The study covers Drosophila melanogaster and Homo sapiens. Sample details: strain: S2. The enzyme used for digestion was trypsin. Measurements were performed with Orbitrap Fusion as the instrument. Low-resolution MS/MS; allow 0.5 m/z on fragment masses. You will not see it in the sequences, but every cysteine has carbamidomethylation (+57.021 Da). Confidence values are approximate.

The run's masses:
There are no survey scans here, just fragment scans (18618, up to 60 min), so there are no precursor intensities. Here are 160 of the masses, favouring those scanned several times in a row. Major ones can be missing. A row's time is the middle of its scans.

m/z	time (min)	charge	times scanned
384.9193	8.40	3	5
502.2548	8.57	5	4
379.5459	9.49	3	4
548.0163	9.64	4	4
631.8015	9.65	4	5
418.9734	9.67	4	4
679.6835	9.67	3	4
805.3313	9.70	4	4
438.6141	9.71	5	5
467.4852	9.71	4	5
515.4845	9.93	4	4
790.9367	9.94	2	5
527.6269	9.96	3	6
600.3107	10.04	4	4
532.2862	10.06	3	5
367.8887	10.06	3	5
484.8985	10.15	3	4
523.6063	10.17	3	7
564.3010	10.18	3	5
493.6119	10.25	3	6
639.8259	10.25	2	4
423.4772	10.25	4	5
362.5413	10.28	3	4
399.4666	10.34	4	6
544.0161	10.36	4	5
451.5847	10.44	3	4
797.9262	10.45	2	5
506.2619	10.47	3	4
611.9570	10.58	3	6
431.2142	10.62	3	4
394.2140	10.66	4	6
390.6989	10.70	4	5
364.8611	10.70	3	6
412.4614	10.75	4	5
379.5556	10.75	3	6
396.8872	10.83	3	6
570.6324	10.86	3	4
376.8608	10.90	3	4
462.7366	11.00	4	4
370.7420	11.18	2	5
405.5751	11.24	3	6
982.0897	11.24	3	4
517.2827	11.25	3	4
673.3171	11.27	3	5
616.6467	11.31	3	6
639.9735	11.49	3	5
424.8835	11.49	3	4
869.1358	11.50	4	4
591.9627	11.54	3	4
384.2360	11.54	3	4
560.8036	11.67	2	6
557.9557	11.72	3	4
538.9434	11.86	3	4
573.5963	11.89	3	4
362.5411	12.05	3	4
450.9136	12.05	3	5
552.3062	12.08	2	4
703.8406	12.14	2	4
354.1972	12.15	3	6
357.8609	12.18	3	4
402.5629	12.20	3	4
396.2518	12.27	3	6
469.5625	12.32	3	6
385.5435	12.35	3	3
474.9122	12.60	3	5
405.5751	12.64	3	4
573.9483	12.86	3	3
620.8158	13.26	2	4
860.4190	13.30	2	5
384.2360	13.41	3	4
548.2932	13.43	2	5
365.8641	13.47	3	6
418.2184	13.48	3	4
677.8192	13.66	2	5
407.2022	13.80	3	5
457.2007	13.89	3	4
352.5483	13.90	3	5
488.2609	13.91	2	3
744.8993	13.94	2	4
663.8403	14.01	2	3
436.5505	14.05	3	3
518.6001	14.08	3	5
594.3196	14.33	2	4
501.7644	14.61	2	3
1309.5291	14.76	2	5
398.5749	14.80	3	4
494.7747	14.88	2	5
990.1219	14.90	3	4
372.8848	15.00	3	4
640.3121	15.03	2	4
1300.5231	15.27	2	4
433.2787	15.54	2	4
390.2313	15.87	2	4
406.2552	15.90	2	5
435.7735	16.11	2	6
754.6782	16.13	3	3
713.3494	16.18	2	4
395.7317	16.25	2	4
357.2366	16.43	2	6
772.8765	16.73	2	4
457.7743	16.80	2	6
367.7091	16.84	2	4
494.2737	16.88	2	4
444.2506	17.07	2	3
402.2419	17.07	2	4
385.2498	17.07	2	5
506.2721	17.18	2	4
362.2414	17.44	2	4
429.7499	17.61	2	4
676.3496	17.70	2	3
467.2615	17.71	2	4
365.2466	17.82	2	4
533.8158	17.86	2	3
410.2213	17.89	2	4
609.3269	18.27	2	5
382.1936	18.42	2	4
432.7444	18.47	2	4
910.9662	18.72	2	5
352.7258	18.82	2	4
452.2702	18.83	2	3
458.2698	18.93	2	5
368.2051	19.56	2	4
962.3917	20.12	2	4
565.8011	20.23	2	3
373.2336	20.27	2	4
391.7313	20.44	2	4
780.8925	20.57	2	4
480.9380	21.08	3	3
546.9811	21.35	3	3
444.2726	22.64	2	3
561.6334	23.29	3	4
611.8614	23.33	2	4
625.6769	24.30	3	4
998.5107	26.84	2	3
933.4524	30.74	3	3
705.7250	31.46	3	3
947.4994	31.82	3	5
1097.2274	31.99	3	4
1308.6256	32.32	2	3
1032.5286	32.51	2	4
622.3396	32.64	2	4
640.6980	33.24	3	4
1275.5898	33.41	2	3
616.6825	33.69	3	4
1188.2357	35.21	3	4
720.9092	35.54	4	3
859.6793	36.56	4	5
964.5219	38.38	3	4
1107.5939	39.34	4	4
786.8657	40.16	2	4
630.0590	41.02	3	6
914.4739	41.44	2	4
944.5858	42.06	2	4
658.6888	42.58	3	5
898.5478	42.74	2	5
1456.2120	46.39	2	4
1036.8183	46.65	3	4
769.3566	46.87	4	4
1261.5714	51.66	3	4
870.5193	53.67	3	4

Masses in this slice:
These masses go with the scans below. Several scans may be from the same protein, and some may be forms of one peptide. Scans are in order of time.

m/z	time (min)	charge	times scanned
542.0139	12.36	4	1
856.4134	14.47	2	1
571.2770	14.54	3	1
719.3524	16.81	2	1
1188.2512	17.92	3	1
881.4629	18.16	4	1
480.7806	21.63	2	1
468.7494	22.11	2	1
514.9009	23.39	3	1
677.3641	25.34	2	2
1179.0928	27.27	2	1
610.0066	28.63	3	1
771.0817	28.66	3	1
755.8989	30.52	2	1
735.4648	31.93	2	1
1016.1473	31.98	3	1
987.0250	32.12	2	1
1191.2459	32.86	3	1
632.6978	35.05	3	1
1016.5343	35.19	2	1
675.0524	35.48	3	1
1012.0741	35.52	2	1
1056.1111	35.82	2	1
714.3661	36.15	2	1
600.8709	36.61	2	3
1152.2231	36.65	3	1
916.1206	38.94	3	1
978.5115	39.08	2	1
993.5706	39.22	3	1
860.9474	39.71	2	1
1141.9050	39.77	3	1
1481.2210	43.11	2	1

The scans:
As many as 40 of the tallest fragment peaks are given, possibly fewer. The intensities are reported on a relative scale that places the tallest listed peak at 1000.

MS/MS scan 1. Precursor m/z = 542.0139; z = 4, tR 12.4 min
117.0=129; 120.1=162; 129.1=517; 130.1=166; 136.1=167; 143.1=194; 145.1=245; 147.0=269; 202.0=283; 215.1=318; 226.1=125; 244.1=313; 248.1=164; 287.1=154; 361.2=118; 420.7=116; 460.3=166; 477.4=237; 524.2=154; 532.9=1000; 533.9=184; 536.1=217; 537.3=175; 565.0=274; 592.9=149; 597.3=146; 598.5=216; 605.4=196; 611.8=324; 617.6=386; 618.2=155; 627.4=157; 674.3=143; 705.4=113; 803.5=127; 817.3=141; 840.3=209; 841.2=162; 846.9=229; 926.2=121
Possible peptides:
1. SGGLGTSGSAHTPTHGNASPFPK (near certain)
Protein: Activated Cdc42 kinase-like (Ack-like, Q9I7F7)
Peak annotations: 117.0: a2 | 120.1: immonium F | 129.1: y1-18 | 145.1: b2 | 147.0: y1 | 202.0: b3 | 226.1: y2-18 | 244.1: y2 | 287.1: a4 | 536.1: y16^3 | 565.0: y17^3 | 597.3: b14-18^2 | 617.6: y19^3 | 627.4: y12^2 | 803.5: y16^2 | 817.3: y8 | 846.9: y17^2 | 926.2: y19^2

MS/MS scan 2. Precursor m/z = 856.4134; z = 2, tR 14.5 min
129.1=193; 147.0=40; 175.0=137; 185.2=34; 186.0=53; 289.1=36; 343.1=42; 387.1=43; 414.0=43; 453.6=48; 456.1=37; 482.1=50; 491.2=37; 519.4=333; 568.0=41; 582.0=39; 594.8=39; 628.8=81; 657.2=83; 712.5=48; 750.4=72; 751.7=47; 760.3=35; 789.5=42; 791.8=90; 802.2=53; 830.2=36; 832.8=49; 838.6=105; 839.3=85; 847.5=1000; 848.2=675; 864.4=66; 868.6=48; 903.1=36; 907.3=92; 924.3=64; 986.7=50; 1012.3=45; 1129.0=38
Possible peptides:
1. QCAAEDIPAVNRPDR (near certain)
Protein: Hyrax (hyx, Q9VHI1)
Peak annotations: 175.0: y1 | 289.1: b2 | 343.1: b3-17 | 387.1: y3 | 414.0: b4-17 | 519.4: y9^2 | 657.2: y5 or b6-18 | 712.5: y13^2 | 847.5: prec-18^2 | 848.2: prec-17^2 | 907.3: y8-17 | 924.3: y8

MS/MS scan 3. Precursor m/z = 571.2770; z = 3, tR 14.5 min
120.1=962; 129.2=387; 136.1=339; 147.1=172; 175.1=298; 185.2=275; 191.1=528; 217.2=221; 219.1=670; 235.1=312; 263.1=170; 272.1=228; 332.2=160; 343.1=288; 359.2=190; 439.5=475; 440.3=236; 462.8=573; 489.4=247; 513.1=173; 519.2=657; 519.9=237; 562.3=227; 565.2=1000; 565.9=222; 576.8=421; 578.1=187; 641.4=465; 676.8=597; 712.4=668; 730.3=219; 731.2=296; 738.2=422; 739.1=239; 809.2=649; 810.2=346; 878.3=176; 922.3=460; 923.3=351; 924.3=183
Possible peptides:
1. QCAAEDIPAVNRPDR (near certain)
Protein: Hyrax (hyx, Q9VHI1)
Peak annotations: 175.1: y1 | 332.2: a3 | 343.1: b3-17 | 462.8: y8^2 | 519.2: y9^2 or b10-18^2 | 565.2: prec-18^3 | 576.8: y10^2 | 641.4: y11^2 | 676.8: y12^2

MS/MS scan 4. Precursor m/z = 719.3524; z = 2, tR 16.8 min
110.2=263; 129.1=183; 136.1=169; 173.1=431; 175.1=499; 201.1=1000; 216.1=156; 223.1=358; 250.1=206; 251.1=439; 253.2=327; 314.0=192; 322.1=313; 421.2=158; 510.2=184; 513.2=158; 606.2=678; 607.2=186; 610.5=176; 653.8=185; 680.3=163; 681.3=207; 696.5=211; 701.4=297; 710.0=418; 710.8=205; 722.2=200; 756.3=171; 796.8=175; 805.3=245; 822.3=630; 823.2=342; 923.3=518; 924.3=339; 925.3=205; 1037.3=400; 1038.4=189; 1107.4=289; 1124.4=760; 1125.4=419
Possible peptides:
1. AEISNTTN[Deamidated]GQVFR (very likely)
Protein: Bifunctional phosphoribosylaminoimidazole carboxylase/phosphoribosylaminoimidazole succinocarboxamide synthetase (Paics, Q9I7S8)
Peak annotations: 173.1: a2 | 175.1: y1 | 201.1: b2 | 314.0: b3 | 322.1: y2 | 421.2: y3 | 510.2: y9-18^2 | 606.2: y5 | 607.2: y5 isotope | 710.0: prec-18^2 | 805.3: y7-17 | 822.3: y7 | 823.2: y7 isotope | 923.3: y8 | 924.3: y8 isotope | 1037.3: y9 | 1038.4: y9 isotope | 1107.4: y10-17 | 1124.4: y10 | 1125.4: y10 isotope

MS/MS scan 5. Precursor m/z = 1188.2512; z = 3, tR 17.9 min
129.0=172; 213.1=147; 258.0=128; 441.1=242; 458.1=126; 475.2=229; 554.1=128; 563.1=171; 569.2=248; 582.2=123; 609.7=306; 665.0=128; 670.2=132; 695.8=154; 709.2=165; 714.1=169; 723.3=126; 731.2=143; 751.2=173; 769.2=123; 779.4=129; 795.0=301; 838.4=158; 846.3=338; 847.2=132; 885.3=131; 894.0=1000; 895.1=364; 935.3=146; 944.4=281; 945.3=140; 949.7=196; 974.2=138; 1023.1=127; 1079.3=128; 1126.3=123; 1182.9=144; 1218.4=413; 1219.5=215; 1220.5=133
Possible peptides:
1. TSPDGPTIKPQPTQQVTPSQQQPFQDQQQAEK (very likely)
Protein: Polycomb group protein Pc (Pc, P26017)
Peak annotations: 129.0: y1-18 | 258.0: a3 or y2-18 | 458.1: b5 | 475.2: y4 | 609.7: y10^2 | 731.2: y6 | 751.2: b8-18 | 769.2: b8 | 838.4: b16^2 | 846.3: y7 | 847.2: y7 isotope | 894.0: y15^2 | 935.3: y16-18^2 | 944.4: y16^2 | 974.2: y8 | 1218.4: y10

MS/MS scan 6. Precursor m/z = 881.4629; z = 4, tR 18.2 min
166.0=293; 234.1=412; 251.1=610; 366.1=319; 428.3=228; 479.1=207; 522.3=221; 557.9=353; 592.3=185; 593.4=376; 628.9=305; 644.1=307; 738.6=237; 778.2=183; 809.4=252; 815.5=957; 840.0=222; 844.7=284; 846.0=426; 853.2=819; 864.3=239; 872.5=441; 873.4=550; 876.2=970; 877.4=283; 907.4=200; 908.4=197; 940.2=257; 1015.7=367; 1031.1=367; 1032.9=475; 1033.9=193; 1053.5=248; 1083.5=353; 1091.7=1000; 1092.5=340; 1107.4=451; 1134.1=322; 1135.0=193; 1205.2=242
Possible peptides:
1. IHDLLSVQHAAATTGESTPIQQQQQQQRPALK (near certain)
Protein: SD04054p (neb, Q960F4)
Peak annotations: 166.0: y3^2 | 251.1: b2 | 366.1: b3 | 428.3: y4 | 479.1: b4 | 522.3: b9^2 | 557.9: b10^2 | 592.3: b5 | 593.4: b11^2 | 628.9: b12^2 | 644.1: b19^3 | 778.2: b7 | 846.0: y14^2 | 873.4: y24^3 | 940.2: y16^2 | 1015.7: y28^3 | 1032.9: y18^2 or b28^3 | 1053.5: y29^3 | 1083.5: y19^2 | 1091.7: y30^3 | 1134.1: y20^2 | 1205.2: y22^2 or b23-18^2

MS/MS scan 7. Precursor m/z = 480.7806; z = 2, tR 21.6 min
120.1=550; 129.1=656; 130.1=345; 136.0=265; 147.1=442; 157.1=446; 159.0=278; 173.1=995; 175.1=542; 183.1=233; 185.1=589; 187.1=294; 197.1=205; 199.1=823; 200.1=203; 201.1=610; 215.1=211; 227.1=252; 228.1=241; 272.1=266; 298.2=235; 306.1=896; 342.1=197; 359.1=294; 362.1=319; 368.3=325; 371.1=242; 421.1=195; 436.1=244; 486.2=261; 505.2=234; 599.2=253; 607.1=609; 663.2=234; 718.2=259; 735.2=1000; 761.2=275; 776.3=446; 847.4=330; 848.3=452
Possible peptides:
1. IALNLSAMK (near certain)
Protein: SD04054p (neb, Q960F4)
Peak annotations: 129.1: y1-18 | 147.1: y1 | 157.1: a2 | 185.1: b2 | 298.2: b3 | 436.1: y4 | 663.2: y6 | 776.3: y7 | 847.4: y8

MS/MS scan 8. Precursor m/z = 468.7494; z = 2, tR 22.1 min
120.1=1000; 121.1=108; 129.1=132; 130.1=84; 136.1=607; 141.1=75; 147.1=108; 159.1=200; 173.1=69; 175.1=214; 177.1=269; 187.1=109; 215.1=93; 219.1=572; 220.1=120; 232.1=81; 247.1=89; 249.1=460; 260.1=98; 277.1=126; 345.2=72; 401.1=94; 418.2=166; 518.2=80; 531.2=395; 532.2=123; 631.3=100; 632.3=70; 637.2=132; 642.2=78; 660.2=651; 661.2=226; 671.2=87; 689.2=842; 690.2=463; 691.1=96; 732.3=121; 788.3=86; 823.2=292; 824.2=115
Possible peptides:
1. LYEIWGR (near certain)
Protein: RE17389p (Dmel\CG7239, Q9VMM3)
Peak annotations: 136.1: immonium Y | 159.1: immonium W | 175.1: y1 | 232.1: y2 | 249.1: a2 | 277.1: b2 | 401.1: y3-17 | 418.2: y3 | 531.2: y4 | 532.2: y4 isotope | 642.2: y5-18 | 660.2: y5 | 661.2: y5 isotope | 823.2: y6 | 824.2: y6 isotope

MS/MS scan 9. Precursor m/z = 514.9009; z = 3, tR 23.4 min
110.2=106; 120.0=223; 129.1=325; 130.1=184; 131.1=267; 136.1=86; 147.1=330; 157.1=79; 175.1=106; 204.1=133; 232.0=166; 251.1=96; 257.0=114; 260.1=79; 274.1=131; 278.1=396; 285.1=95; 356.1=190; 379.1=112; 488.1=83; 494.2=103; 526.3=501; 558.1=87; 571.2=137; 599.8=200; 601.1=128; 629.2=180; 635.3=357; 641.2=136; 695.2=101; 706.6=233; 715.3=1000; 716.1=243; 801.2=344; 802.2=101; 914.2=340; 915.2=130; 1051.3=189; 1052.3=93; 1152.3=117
Possible peptides:
1. ICAFHLCFSEMK (near certain)
Protein: Hyrax (hyx, Q9VHI1)
Peak annotations: 110.2: immonium H | 120.0: immonium F | 129.1: y1-18 | 147.1: y1 | 204.1: y3^2 | 260.1: y2-18 | 274.1: b2 | 278.1: y2 | 494.2: y4 | 526.3: y8^2 | 599.8: y9^2 | 629.2: b5 | 635.3: y10^2 | 641.2: y5 | 715.3: y11^2 | 801.2: y6 | 802.2: y6 isotope | 914.2: y7 | 915.2: y7 isotope | 1051.3: y8 | 1052.3: y8 isotope

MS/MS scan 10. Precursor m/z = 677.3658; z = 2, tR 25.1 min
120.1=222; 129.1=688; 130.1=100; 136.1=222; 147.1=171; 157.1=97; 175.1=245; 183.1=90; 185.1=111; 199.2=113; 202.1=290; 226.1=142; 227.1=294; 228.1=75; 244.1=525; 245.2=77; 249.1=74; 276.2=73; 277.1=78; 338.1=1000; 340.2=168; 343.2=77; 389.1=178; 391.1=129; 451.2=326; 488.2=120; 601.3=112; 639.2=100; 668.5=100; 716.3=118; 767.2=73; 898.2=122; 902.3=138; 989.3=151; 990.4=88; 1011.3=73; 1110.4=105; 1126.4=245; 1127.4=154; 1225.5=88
Possible peptides:
1. KVDLMQTFFPK (near certain)
Protein: RE17389p (Dmel\CG7239, Q9VMM3)
Peak annotations: 120.1: immonium F | 129.1: y1-18 | 147.1: y1 | 226.1: y2-18 | 227.1: y2-17 | 244.1: y2 | 343.2: b3 | 391.1: y3 | 639.2: y5 | 668.5: prec-18^2 | 767.2: y6 | 898.2: y7 | 1011.3: y8 | 1110.4: b9 | 1126.4: y9 | 1127.4: y9 isotope | 1225.5: y10

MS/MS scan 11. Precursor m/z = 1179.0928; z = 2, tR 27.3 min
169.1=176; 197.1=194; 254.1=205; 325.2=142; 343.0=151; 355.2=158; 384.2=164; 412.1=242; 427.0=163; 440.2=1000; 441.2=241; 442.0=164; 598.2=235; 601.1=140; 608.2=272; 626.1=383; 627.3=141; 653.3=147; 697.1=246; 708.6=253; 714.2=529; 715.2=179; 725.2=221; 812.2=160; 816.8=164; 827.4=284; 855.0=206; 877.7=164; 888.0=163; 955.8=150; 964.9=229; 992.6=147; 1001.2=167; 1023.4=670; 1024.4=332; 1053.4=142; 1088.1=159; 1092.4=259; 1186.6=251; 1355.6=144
Possible peptides:
1. SN[Deamidated]GLGPVVSGSTNYPVINCPPVK (very likely)
Protein: Bifunctional phosphoribosylaminoimidazole carboxylase/phosphoribosylaminoimidazole succinocarboxamide synthetase (Paics, Q9I7S8)
Peak annotations: 325.2: y3-18 | 343.0: y3 | 355.2: b4-18 | 412.1: b5-18 | 440.2: y4 | 441.2: y4 isotope | 598.2: a7 | 608.2: b7-18 | 626.1: b7 | 627.3: b7 isotope | 697.1: y6-17 or a8 | 714.2: y6 | 715.2: y6 isotope | 725.2: b8 | 812.2: b9 | 816.8: y15^2 | 827.4: y7 | 1023.4: y9 | 1024.4: y9 isotope | 1186.6: y10

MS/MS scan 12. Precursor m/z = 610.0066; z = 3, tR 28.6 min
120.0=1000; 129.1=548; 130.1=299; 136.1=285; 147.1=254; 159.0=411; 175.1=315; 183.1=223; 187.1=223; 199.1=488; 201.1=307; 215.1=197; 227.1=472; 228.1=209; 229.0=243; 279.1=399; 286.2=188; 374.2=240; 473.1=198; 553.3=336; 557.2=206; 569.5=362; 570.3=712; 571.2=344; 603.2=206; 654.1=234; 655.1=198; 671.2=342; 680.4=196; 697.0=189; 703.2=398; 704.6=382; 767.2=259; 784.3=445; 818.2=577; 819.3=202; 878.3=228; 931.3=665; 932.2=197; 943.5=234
Possible peptides:
1. DLKAENLLLDSELNIK (near certain)
Protein: MAP/microtubule affinity-regulating kinase 3 (par-1, A1ZBL9)
Peak annotations: 147.1: y1 | 201.1: a2 | 215.1: b4^2 | 229.0: b2 | 279.1: b5^2 | 374.2: y3 | 557.2: b5 | 654.1: b6-17 | 671.2: b6 or b12^2 | 703.2: y6 | 767.2: b7-17 | 784.3: b7 | 818.2: y7 | 819.3: y7 isotope | 931.3: y8 | 932.2: y8 isotope

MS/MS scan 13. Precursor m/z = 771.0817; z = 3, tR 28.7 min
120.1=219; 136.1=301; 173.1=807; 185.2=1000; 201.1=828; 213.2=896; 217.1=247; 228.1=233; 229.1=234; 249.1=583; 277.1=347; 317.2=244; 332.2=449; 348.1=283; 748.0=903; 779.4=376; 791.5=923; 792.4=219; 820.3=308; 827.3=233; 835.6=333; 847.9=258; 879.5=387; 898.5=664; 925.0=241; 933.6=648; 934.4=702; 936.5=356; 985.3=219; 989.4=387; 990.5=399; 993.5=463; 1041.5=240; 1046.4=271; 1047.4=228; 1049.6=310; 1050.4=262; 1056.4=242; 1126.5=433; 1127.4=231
Possible peptides:
1. TVMLATISPASIHADETLATLR (very likely)
Protein: SD04054p (neb, Q960F4)
Peak annotations: 173.1: a2 | 201.1: b2 | 332.2: b3 | 748.0: y14^2 | 791.5: y15^2 | 847.9: y16^2 | 898.5: y17^2 | 925.0: y18-18^2 | 934.4: y18^2 | 985.3: b10 | 989.4: y9 | 990.5: y19^2 | 1056.4: y20^2 | 1126.5: y10 | 1127.4: y10 isotope

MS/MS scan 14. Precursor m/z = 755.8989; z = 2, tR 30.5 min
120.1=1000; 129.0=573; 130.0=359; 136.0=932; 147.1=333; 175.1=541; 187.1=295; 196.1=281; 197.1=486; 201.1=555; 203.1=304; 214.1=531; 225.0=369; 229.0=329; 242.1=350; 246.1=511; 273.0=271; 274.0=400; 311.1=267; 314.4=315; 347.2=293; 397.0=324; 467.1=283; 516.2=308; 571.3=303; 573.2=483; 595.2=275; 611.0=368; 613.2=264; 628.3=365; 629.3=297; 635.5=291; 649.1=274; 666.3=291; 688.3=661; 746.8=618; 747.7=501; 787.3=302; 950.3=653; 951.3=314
Possible peptides:
1. QLDGFYVDLAITR (near certain)
Protein: RH42110p (Dmel\CG11123, Q7JX95)
Peak annotations: 120.1: immonium F | 136.0: immonium Y | 175.1: y1 | 214.1: a2 | 225.0: b2-17 | 242.1: b2 | 397.0: b4-17 | 573.2: y5 | 635.5: y11^2 | 688.3: y6 | 746.8: prec-18^2 | 787.3: y7 | 950.3: y8 | 951.3: y8 isotope

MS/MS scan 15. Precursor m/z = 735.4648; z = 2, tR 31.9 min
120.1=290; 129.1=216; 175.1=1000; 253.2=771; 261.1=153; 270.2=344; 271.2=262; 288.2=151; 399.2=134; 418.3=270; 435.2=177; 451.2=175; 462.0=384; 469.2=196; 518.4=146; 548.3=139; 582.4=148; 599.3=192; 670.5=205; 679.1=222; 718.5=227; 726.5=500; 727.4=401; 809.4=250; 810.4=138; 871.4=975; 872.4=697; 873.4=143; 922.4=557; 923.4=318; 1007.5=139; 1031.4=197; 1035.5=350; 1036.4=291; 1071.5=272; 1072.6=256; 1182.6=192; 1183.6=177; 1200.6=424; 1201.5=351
Possible peptides:
1. LRESLPLLIFLR (near certain)
Protein: Small ribosomal subunit protein eS4 (RpS4, P41042)
Peak annotations: 120.1: immonium F | 175.1: y1 | 270.2: b2 | 288.2: y2 | 399.2: b3 | 435.2: y3 | 518.4: b9^2 | 548.3: y4 | 599.3: b5 | 679.1: y11^2 or b6-17 | 726.5: prec-18^2 | 809.4: b7 | 810.4: b7 isotope | 871.4: y7 | 872.4: y7 isotope | 922.4: b8 | 923.4: b8 isotope | 1007.5: a9 | 1035.5: b9 | 1036.4: b9 isotope | 1071.5: y9 | 1182.6: b10 | 1200.6: y10 | 1201.5: y10 isotope

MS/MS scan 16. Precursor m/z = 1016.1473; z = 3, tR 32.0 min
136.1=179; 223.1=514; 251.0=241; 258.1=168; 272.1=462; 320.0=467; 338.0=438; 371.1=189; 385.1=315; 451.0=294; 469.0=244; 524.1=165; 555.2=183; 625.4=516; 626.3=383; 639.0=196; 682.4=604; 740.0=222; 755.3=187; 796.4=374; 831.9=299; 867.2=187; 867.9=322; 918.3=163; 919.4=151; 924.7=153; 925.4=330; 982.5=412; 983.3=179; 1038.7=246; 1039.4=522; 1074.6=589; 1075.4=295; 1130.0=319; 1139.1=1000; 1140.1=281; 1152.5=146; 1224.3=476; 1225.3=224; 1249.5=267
Possible peptides:
1. SYSMMGIEALDDAALDGGPPHYEAGIIPR (near certain)
Protein: SD04054p (neb, Q960F4)
Peak annotations: 136.1: immonium Y | 223.1: a2 | 251.0: b2 | 272.1: y2 | 320.0: b3-18 | 338.0: b3 | 385.1: y3 | 451.0: b4-18 | 469.0: b4 | 555.2: y5 | 625.4: y11^2 | 626.3: y6 | 639.0: b6-18 | 682.4: y13^2 | 740.0: y14^2 | 755.3: y7 | 796.4: y15^2 | 831.9: y16^2 | 867.9: y17^2 | 918.3: y8 | 925.4: y18^2 | 982.5: y19^2 | 1039.4: y20^2 | 1074.6: y21^2 | 1139.1: y22^2 | 1152.5: y10 | 1224.3: y24^2 | 1249.5: y11

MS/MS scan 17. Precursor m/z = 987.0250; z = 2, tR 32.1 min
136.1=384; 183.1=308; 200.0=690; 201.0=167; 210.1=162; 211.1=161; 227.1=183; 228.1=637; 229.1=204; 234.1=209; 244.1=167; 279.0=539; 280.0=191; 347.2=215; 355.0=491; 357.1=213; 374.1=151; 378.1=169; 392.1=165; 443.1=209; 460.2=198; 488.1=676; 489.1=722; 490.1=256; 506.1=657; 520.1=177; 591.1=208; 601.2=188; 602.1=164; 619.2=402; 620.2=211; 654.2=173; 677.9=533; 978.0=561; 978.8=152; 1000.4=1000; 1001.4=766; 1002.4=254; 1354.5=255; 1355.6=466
Possible peptides:
1. QVYDLPEQPGLCLLLSK (very likely)
Protein: Bifunctional phosphoribosylaminoimidazole carboxylase/phosphoribosylaminoimidazole succinocarboxamide synthetase (Paics, Q9I7S8)
Peak annotations: 136.1: immonium Y | 200.0: a2 | 210.1: b2-18 | 228.1: b2 | 234.1: y2 | 347.2: y3 | 374.1: b3-17 | 460.2: y4 | 488.1: b4-18 | 489.1: b4-17 | 490.1: b4-17 isotope | 506.1: b4 | 601.2: b5-18 | 619.2: b5 | 620.2: b5 isotope | 677.9: y12^2 | 978.0: prec-18^2 | 1000.4: y9 | 1001.4: y9 isotope | 1354.5: y12

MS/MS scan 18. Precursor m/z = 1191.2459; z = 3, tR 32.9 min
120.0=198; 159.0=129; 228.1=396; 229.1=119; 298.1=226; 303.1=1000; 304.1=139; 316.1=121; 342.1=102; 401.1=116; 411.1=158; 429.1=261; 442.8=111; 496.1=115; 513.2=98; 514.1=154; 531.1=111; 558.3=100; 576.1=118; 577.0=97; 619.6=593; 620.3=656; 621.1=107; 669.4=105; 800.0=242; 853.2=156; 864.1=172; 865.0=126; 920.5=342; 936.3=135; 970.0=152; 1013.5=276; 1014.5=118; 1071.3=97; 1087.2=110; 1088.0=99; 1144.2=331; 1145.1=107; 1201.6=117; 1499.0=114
Possible peptides:
1. LNNSFFDAFNDNFSVIQSSSVPTGVVRPNDQR (near certain)
Protein: Epidermal growth factor receptor pathway substrate clone 15, isoform A (Eps-15, Q9W111)
Peak annotations: 120.0: immonium F | 228.1: b2 | 303.1: y2 | 342.1: b3 | 401.1: y3-17 or a4 | 411.1: b4-18 | 429.1: b4 | 442.8: y7^2 | 514.1: y4-18 | 558.3: b5-18 | 576.1: b5 | 620.3: y11^2 | 669.4: y12^2 | 800.0: y15^2 | 864.1: y16^2 | 920.5: y17^2 | 970.0: y18^2 | 1013.5: y19^2 | 1087.2: y20^2 | 1144.2: y21^2 | 1201.6: y22^2 | 1499.0: y27^2

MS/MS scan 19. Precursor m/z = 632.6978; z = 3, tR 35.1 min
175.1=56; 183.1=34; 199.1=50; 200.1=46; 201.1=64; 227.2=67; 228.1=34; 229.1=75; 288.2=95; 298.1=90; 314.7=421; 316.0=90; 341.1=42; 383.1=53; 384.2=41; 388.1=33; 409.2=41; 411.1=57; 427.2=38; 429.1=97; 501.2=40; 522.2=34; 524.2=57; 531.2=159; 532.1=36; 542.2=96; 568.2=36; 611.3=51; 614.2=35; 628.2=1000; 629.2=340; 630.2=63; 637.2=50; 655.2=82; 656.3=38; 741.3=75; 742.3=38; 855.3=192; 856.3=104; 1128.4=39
Possible peptides:
1. LDSILLLSSVNLPGGELR (near certain)
Protein: Exosome complex component RRP4 (Rrp4-RA, M9THE4)
Peak annotations: 175.1: y1 | 229.1: b2 | 288.2: y2 | 298.1: b3-18 | 314.7: y6^2 | 316.0: b3 | 411.1: b4-18 | 429.1: b4 | 524.2: b5-18 | 531.2: y5 | 532.1: y5 isotope | 542.2: b5 | 611.3: y6-17 | 628.2: y6 | 629.2: y6 isotope | 637.2: b6-18 | 655.2: b6 | 656.3: b6 isotope | 741.3: y7 | 742.3: y7 isotope | 855.3: y8 | 856.3: y8 isotope | 1128.4: y11

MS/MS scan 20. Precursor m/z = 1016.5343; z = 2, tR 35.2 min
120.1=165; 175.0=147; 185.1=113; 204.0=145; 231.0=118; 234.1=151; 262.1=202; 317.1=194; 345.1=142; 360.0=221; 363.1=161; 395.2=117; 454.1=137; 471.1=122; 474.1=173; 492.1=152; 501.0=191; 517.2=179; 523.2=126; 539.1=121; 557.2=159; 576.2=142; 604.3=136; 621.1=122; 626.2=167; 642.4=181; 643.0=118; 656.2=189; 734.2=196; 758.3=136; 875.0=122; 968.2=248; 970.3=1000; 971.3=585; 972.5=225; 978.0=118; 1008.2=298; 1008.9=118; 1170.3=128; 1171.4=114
Possible peptides:
1. NFTEELQSIPDIQSLIGK (near certain)
Protein: Activated Cdc42 kinase-like (Ack-like, Q9I7F7)
Peak annotations: 120.1: immonium F | 204.0: y2 | 234.1: a2 | 262.1: b2 | 317.1: y3 | 345.1: b3-18 | 363.1: b3 | 474.1: b4-18 | 492.1: b4 | 517.2: y5 | 621.1: b5 | 734.2: b6 | 758.3: y7 | 970.3: y9 | 971.3: y9 isotope | 1170.3: y11 | 1171.4: y11 isotope

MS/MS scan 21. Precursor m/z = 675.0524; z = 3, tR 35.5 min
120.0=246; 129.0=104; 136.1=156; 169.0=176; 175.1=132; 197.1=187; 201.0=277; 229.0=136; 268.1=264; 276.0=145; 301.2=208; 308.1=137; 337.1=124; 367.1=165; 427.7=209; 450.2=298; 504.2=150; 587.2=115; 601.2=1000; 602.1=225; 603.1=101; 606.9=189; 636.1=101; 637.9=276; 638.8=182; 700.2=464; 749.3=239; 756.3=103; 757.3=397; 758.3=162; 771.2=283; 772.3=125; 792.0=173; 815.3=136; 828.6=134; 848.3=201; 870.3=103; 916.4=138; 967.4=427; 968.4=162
Possible peptides:
1. DIAPPAAIPPLPVAVPPMTR (near certain)
Protein: Epidermal growth factor receptor pathway substrate clone 15, isoform A (Eps-15, Q9W111)
Peak annotations: 175.1: y1 | 201.0: a2 | 229.0: b2 | 276.0: y2 | 301.2: y5^2 | 504.2: y4 | 601.2: y5 | 602.1: y5 isotope | 636.1: b7 | 637.9: y12^2 | 700.2: y6 | 749.3: b8 | 771.2: y7 | 772.3: y7 isotope | 870.3: y8 | 967.4: y9 | 968.4: y9 isotope

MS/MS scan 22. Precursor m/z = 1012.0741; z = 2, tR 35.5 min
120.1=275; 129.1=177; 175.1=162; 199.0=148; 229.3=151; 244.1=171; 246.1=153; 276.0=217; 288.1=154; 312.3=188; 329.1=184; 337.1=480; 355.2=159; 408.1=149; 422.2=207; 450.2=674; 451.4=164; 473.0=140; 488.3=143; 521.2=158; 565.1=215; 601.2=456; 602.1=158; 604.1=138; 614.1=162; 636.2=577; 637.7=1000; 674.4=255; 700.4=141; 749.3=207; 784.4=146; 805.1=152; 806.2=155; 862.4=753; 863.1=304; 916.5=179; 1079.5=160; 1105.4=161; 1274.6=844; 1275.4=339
Same neutral mass as scan 21, in a different charge state and at about the same time. Shared peaks include that scan's b7, b8, y1, y2, y5, y6 and y12^2.
Possible peptides:
1. DIAPPAAIPPLPVAVPPMTR (very likely)
Protein: Epidermal growth factor receptor pathway substrate clone 15, isoform A (Eps-15, Q9W111)
Peak annotations: 175.1: y1 | 276.0: y2 | 565.1: b6 | 601.2: y5 | 602.1: y5 isotope | 636.2: b7 | 637.7: y12^2 | 700.4: y6 | 749.3: b8 | 862.4: y17^2 | 1274.6: y12 | 1275.4: y12 isotope

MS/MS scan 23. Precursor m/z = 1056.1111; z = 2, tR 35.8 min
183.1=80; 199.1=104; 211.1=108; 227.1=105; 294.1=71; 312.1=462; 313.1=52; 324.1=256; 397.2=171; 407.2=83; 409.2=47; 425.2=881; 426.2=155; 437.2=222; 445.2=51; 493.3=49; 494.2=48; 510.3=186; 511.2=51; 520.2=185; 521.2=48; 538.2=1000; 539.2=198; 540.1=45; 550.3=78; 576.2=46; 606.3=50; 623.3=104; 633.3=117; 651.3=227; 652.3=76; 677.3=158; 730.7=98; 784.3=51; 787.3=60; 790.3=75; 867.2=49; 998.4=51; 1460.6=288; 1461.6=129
Possible peptides:
1. TPIIIIPSANTSLITMLNAK (very likely)
Protein: Hyrax (hyx, Q9VHI1)
Peak annotations: 199.1: b2 | 294.1: b3-18 | 312.1: b3 | 397.2: a4 | 407.2: b4-18 | 425.2: b4 | 426.2: b4 isotope | 445.2: y4 | 510.3: a5 | 520.2: b5-18 | 521.2: b5-18 isotope | 538.2: b5 | 539.2: b5 isotope | 576.2: y5 | 623.3: a6 | 633.3: b6-18 | 651.3: b6 | 652.3: b6 isotope | 677.3: y6 | 730.7: y14^2 | 787.3: y15^2 | 790.3: y7 | 1460.6: y14 | 1461.6: y14 isotope

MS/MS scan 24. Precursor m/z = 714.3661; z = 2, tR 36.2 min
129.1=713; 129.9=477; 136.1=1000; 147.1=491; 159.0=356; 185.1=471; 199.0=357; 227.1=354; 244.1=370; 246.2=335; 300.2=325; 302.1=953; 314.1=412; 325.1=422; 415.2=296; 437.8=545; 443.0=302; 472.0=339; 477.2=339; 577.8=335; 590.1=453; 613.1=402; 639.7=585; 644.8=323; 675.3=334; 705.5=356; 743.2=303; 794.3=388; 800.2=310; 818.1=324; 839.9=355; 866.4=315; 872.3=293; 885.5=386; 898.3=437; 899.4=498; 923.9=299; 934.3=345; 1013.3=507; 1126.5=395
Possible peptides:
1. MGLLDVYNIFDK (very likely)
Protein: Uncharacterized protein, isoform H (Dmel\CG7518, Q9VG05)
Peak annotations: 129.1: y1-18 | 136.1: immonium Y | 147.1: y1 | 302.1: b3 | 415.2: b4 | 705.5: prec-18^2 | 898.3: y7 | 1013.3: y8 | 1126.5: y9

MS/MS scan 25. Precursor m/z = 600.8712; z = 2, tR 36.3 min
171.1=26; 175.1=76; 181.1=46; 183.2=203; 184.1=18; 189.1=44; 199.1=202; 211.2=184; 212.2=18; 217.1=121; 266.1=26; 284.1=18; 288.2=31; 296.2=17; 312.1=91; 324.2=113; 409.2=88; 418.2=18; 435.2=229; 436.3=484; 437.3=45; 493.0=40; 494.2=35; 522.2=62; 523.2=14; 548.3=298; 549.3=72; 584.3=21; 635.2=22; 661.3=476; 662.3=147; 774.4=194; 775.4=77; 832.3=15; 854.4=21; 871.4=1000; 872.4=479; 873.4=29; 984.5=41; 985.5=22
Against scan 15, this peptide measures about 269.19 Da lighter. The peaks in common include that scan's y1, y2, y3, y4 and y7.
Possible peptides:
1. ESLPLLIFLR (near certain)
Protein: Small ribosomal subunit protein eS4 (RpS4, P41042)
Peak annotations: 175.1: y1 | 189.1: a2 | 199.1: b2-18 | 217.1: b2 | 288.2: y2 | 312.1: b3-18 | 409.2: b4-18 | 435.2: y3 | 436.3: y7^2 | 493.0: y8^2 | 522.2: b5-18 | 523.2: b5-18 isotope | 548.3: y4 | 549.3: y4 isotope | 635.2: b6-18 | 661.3: y5 | 662.3: y5 isotope | 774.4: y6 | 775.4: y6 isotope | 854.4: y7-17 | 871.4: y7 | 872.4: y7 isotope | 984.5: y8 | 985.5: y8 isotope

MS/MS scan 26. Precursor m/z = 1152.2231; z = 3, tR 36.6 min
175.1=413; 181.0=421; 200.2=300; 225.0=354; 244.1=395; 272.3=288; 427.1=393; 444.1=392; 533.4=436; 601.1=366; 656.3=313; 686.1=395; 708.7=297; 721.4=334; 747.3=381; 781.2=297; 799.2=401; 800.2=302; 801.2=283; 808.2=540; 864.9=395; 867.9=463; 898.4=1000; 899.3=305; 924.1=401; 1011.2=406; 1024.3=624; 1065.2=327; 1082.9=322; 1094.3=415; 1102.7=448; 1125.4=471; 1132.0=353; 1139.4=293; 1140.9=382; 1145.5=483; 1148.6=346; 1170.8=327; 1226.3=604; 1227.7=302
Possible peptides:
1. SHSIFNIVLNLTDLSSDDGLSSDTDSSTASSLR (very likely)
Protein: SD04054p (neb, Q960F4)
Peak annotations: 175.1: y1 | 225.0: b2 | 533.4: y5 | 686.1: b6 | 721.4: y7 | 781.2: b7-18 | 799.2: b7 | 808.2: y8 | 898.4: b8 | 899.3: b8 isotope | 1011.2: b9 | 1024.3: y10 | 1125.4: b10 | 1139.4: y11 | 1226.3: y12

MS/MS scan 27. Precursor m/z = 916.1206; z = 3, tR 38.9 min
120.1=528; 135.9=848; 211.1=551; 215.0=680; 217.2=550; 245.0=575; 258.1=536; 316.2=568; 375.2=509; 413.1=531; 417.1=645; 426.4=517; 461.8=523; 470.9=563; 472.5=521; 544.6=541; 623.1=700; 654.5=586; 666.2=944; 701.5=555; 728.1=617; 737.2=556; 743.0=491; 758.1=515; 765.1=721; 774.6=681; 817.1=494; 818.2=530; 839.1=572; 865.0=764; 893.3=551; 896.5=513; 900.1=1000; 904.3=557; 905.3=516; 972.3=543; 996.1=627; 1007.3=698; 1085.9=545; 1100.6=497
Possible peptides: not identified

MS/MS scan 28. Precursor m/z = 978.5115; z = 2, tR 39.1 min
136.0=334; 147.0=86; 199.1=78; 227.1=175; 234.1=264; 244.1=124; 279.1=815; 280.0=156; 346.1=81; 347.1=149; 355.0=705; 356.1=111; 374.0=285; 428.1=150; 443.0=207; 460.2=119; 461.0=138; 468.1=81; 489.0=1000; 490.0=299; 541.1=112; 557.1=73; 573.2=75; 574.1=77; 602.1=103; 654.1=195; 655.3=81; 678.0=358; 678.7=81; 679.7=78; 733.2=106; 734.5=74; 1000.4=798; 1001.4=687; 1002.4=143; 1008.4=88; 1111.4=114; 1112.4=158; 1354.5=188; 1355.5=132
Against scan 17, this peptide measures about 17.03 Da lighter. Recurring here: scan 17's y2, y3, y4, y9, y12 and y12^2. Moved by the same mass: scan 17's b4 to 489.0, b5 to 602.1.
Possible peptides:
1. [Gln->pyro-Glu]-QVYDLPEQPGLCLLLSK (near certain)
Protein: Bifunctional phosphoribosylaminoimidazole carboxylase/phosphoribosylaminoimidazole succinocarboxamide synthetase (Paics, Q9I7S8)
Peak annotations: 136.0: immonium Y | 147.0: y1 | 234.1: y2 | 346.1: a3 | 347.1: y3 | 374.0: b3 | 460.2: y4 | 461.0: a4 | 489.0: b4 | 490.0: b4 isotope | 573.2: y5 | 574.1: a5 | 602.1: b5 | 678.0: y12^2 | 733.2: y6 | 734.5: y13^2 | 1000.4: y9 | 1111.4: y10-17 | 1354.5: y12 | 1355.5: y12 isotope

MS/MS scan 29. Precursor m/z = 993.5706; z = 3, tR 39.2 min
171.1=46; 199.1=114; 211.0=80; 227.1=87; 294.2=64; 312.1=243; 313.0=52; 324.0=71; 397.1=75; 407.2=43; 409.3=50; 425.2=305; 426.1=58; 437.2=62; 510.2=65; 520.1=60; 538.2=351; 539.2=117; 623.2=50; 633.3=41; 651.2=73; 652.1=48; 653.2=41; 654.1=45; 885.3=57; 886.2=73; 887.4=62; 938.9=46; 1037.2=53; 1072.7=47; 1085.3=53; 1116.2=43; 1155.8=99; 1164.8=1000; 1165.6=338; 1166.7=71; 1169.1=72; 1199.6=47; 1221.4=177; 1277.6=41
Relative to scan 23, this peptide measures about 867.48 Da heavier. The peaks in common include scan 23's b2, b3, b4, b5 and b6. Shifted by that mass, divided by the ion's charge: that scan's y14^2 to 1164.8 (y21^2 here), y15^2 to 1221.4 (y22^2 here).
Possible peptides:
1. TPIIIIPSANTSLITMLNAKDILQELR (very likely)
Protein: Hyrax (hyx, Q9VHI1)
Peak annotations: 171.1: a2 | 199.1: b2 | 294.2: b3-18 | 312.1: b3 | 397.1: a4 | 407.2: b4-18 | 425.2: b4 | 426.1: b4 isotope | 520.1: b5-18 | 538.2: b5 | 539.2: b5 isotope | 623.2: a6 | 633.3: b6-18 | 651.2: b6 | 1037.2: y18^2 | 1072.7: y19^2 | 1085.3: y9 | 1116.2: y20^2 | 1155.8: y21-18^2 or y21-17^2 | 1164.8: y21^2 | 1199.6: y10 | 1221.4: y22^2 | 1277.6: y23^2

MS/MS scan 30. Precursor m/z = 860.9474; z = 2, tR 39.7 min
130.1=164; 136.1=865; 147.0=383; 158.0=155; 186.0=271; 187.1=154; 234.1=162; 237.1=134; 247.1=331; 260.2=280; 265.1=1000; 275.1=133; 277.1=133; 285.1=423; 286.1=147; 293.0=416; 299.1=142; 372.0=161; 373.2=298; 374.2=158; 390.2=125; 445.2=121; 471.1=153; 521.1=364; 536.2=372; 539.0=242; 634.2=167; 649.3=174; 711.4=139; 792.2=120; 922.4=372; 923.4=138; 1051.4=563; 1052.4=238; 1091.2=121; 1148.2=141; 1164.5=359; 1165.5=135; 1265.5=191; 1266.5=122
Possible peptides:
1. EYYTLECLLYLLK (near certain)
Protein: Hyrax (hyx, Q9VHI1)
Peak annotations: 136.1: immonium Y | 147.0: y1 | 260.2: y2 | 265.1: a2 | 275.1: b2-18 | 293.0: b2 | 373.2: y3 | 536.2: y4 | 539.0: b4-18 | 649.3: y5 | 922.4: y7 | 923.4: y7 isotope | 1051.4: y8 | 1052.4: y8 isotope | 1164.5: y9 | 1165.5: y9 isotope | 1265.5: y10 | 1266.5: y10 isotope

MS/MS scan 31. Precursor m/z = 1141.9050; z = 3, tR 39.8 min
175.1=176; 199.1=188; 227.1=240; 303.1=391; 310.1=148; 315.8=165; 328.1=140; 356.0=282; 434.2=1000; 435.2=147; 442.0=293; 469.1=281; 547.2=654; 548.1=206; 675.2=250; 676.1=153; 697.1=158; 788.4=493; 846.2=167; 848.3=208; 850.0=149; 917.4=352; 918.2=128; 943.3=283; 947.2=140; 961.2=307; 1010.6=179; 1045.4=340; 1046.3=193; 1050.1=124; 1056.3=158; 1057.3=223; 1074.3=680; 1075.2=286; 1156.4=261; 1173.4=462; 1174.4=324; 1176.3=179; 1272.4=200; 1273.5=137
Possible peptides:
1. LLTYDPEEIPESQSSFTTLVQQELQIMQR (near certain)
Protein: SD04054p (neb, Q960F4)
Peak annotations: 175.1: y1 | 199.1: a2 | 227.1: b2 | 303.1: y2 | 310.1: b3-18 | 328.1: b3 | 434.2: y3 | 435.2: y3 isotope | 547.2: y4 | 548.1: y4 isotope | 675.2: y5 | 788.4: y6 | 917.4: y7 | 918.2: y7 isotope | 943.3: b8-18 | 961.2: b8 | 1045.4: y8 | 1046.3: y8 isotope | 1056.3: b9-18 | 1074.3: b9 | 1075.2: b9 isotope | 1156.4: y9-17 | 1173.4: y9 | 1174.4: y9 isotope | 1272.4: y10 | 1273.5: y10 isotope

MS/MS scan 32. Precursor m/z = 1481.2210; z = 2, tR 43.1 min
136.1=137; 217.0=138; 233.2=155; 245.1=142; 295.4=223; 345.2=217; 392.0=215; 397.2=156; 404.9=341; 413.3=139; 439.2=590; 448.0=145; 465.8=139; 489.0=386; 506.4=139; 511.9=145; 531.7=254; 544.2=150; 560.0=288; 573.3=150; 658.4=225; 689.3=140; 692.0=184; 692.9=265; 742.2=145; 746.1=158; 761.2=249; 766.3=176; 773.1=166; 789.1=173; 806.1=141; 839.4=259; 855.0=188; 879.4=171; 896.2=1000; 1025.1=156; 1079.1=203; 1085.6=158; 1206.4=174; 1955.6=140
Possible peptides:
1. YLDEGDLISAEVQNIFEEGSLSLYTR (very likely)
Protein: Exosome complex component RRP4 (Rrp4-RA, M9THE4)
Peak annotations: 392.0: b3 | 439.2: y3 | 560.0: b5-18 | 692.9: b6 | 806.1: b7 | 839.4: y7 | 879.4: y8-17 | 896.2: y8 | 1025.1: y9 | 1206.4: b11 | 1955.6: y17

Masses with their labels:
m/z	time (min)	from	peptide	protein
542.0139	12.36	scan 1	SGGLGTSGSAHTPTHGNASPFPK	Ack-like
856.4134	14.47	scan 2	QCAAEDIPAVNRPDR	hyx
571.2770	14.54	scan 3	QCAAEDIPAVNRPDR	hyx
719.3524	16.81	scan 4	AEISNTTN[Deamidated]GQVFR	Paics
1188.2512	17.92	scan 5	TSPDGPTIKPQPTQQVTPSQQQPFQDQQQAEK	Pc
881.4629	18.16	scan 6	IHDLLSVQHAAATTGESTPIQQQQQQQRPALK	neb
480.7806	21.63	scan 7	IALNLSAMK	neb
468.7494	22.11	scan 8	LYEIWGR	RE17389p (Q9VMM3)
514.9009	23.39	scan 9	ICAFHLCFSEMK	hyx
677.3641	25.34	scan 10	KVDLMQTFFPK	RE17389p (Q9VMM3)
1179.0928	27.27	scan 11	SN[Deamidated]GLGPVVSGSTNYPVINCPPVK	Paics
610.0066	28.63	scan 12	DLKAENLLLDSELNIK	par-1
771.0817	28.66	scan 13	TVMLATISPASIHADETLATLR	neb
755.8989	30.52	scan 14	QLDGFYVDLAITR	RH42110p (Q7JX95)
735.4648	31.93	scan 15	LRESLPLLIFLR	RpS4
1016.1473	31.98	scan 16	SYSMMGIEALDDAALDGGPPHYEAGIIPR	neb
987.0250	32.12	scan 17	QVYDLPEQPGLCLLLSK	Paics
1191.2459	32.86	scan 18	LNNSFFDAFNDNFSVIQSSSVPTGVVRPNDQR	Eps-15
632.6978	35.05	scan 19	LDSILLLSSVNLPGGELR	Rrp4-RA
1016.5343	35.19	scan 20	NFTEELQSIPDIQSLIGK	Ack-like
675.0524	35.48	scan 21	DIAPPAAIPPLPVAVPPMTR	Eps-15
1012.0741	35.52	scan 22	DIAPPAAIPPLPVAVPPMTR	Eps-15
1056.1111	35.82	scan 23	TPIIIIPSANTSLITMLNAK	hyx
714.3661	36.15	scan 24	MGLLDVYNIFDK	Uncharacterized protein, isoform H (Q9VG05)
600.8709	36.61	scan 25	ESLPLLIFLR	RpS4
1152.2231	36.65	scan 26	SHSIFNIVLNLTDLSSDDGLSSDTDSSTASSLR	neb
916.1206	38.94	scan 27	unknown	-
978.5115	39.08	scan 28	[Gln->pyro-Glu]-QVYDLPEQPGLCLLLSK	Paics
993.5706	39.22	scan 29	TPIIIIPSANTSLITMLNAKDILQELR	hyx
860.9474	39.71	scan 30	EYYTLECLLYLLK	hyx
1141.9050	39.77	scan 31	LLTYDPEEIPESQSSFTTLVQQELQIMQR	neb
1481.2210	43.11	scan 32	YLDEGDLISAEVQNIFEEGSLSLYTR	Rrp4-RA

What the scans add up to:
- Scans 1 and 20: 2 peptides of Activated Cdc42 kinase-like (Ack-like, Q9I7F7). These scans cover residues 799-821 and 824-841 of its 1337 residues.
- Scans 2, 3, 9, 23, 29 and 30: 5 peptides of Hyrax (hyx, Q9VHI1). These scans cover residues 53-65, 77-91, 378-404 and 480-491 of its 538 residues.
- Scans 4, 11, 17 and 28: 3 peptides of Bifunctional phosphoribosylaminoimidazole carboxylase/phosphoribosylaminoimidazole succinocarboxamide synthetase (Paics, Q9I7S8). These scans cover residues 25-41, 59-71 and 335-357 of its 429 residues.
- Scans 6, 7, 13, 16, 26 and 31: 6 peptides of SD04054p (neb, Q960F4). These scans cover residues 116-144, 178-209, 259-291, 381-402, 865-873 and 914-942 of its 1013 residues.
- Scans 8 and 10: 2 peptides of RE17389p (Dmel\CG7239, Q9VMM3). These scans cover residues 50-56 and 421-431 of its 459 residues.
- Scans 15 and 25: 2 peptides of Small ribosomal subunit protein eS4 (RpS4, P41042). These scans cover residues 38-49 of its 261 residues.
- Scans 18, 21 and 22: 2 peptides of Epidermal growth factor receptor pathway substrate clone 15, isoform A (Eps-15, Q9W111). These scans cover residues 258-277 and 1128-1159 of its 1253 residues.
- Scans 19 and 32: 2 peptides of Exosome complex component RRP4 (Rrp4-RA, M9THE4). These scans cover residues 128-145 and 158-183 of its 319 residues.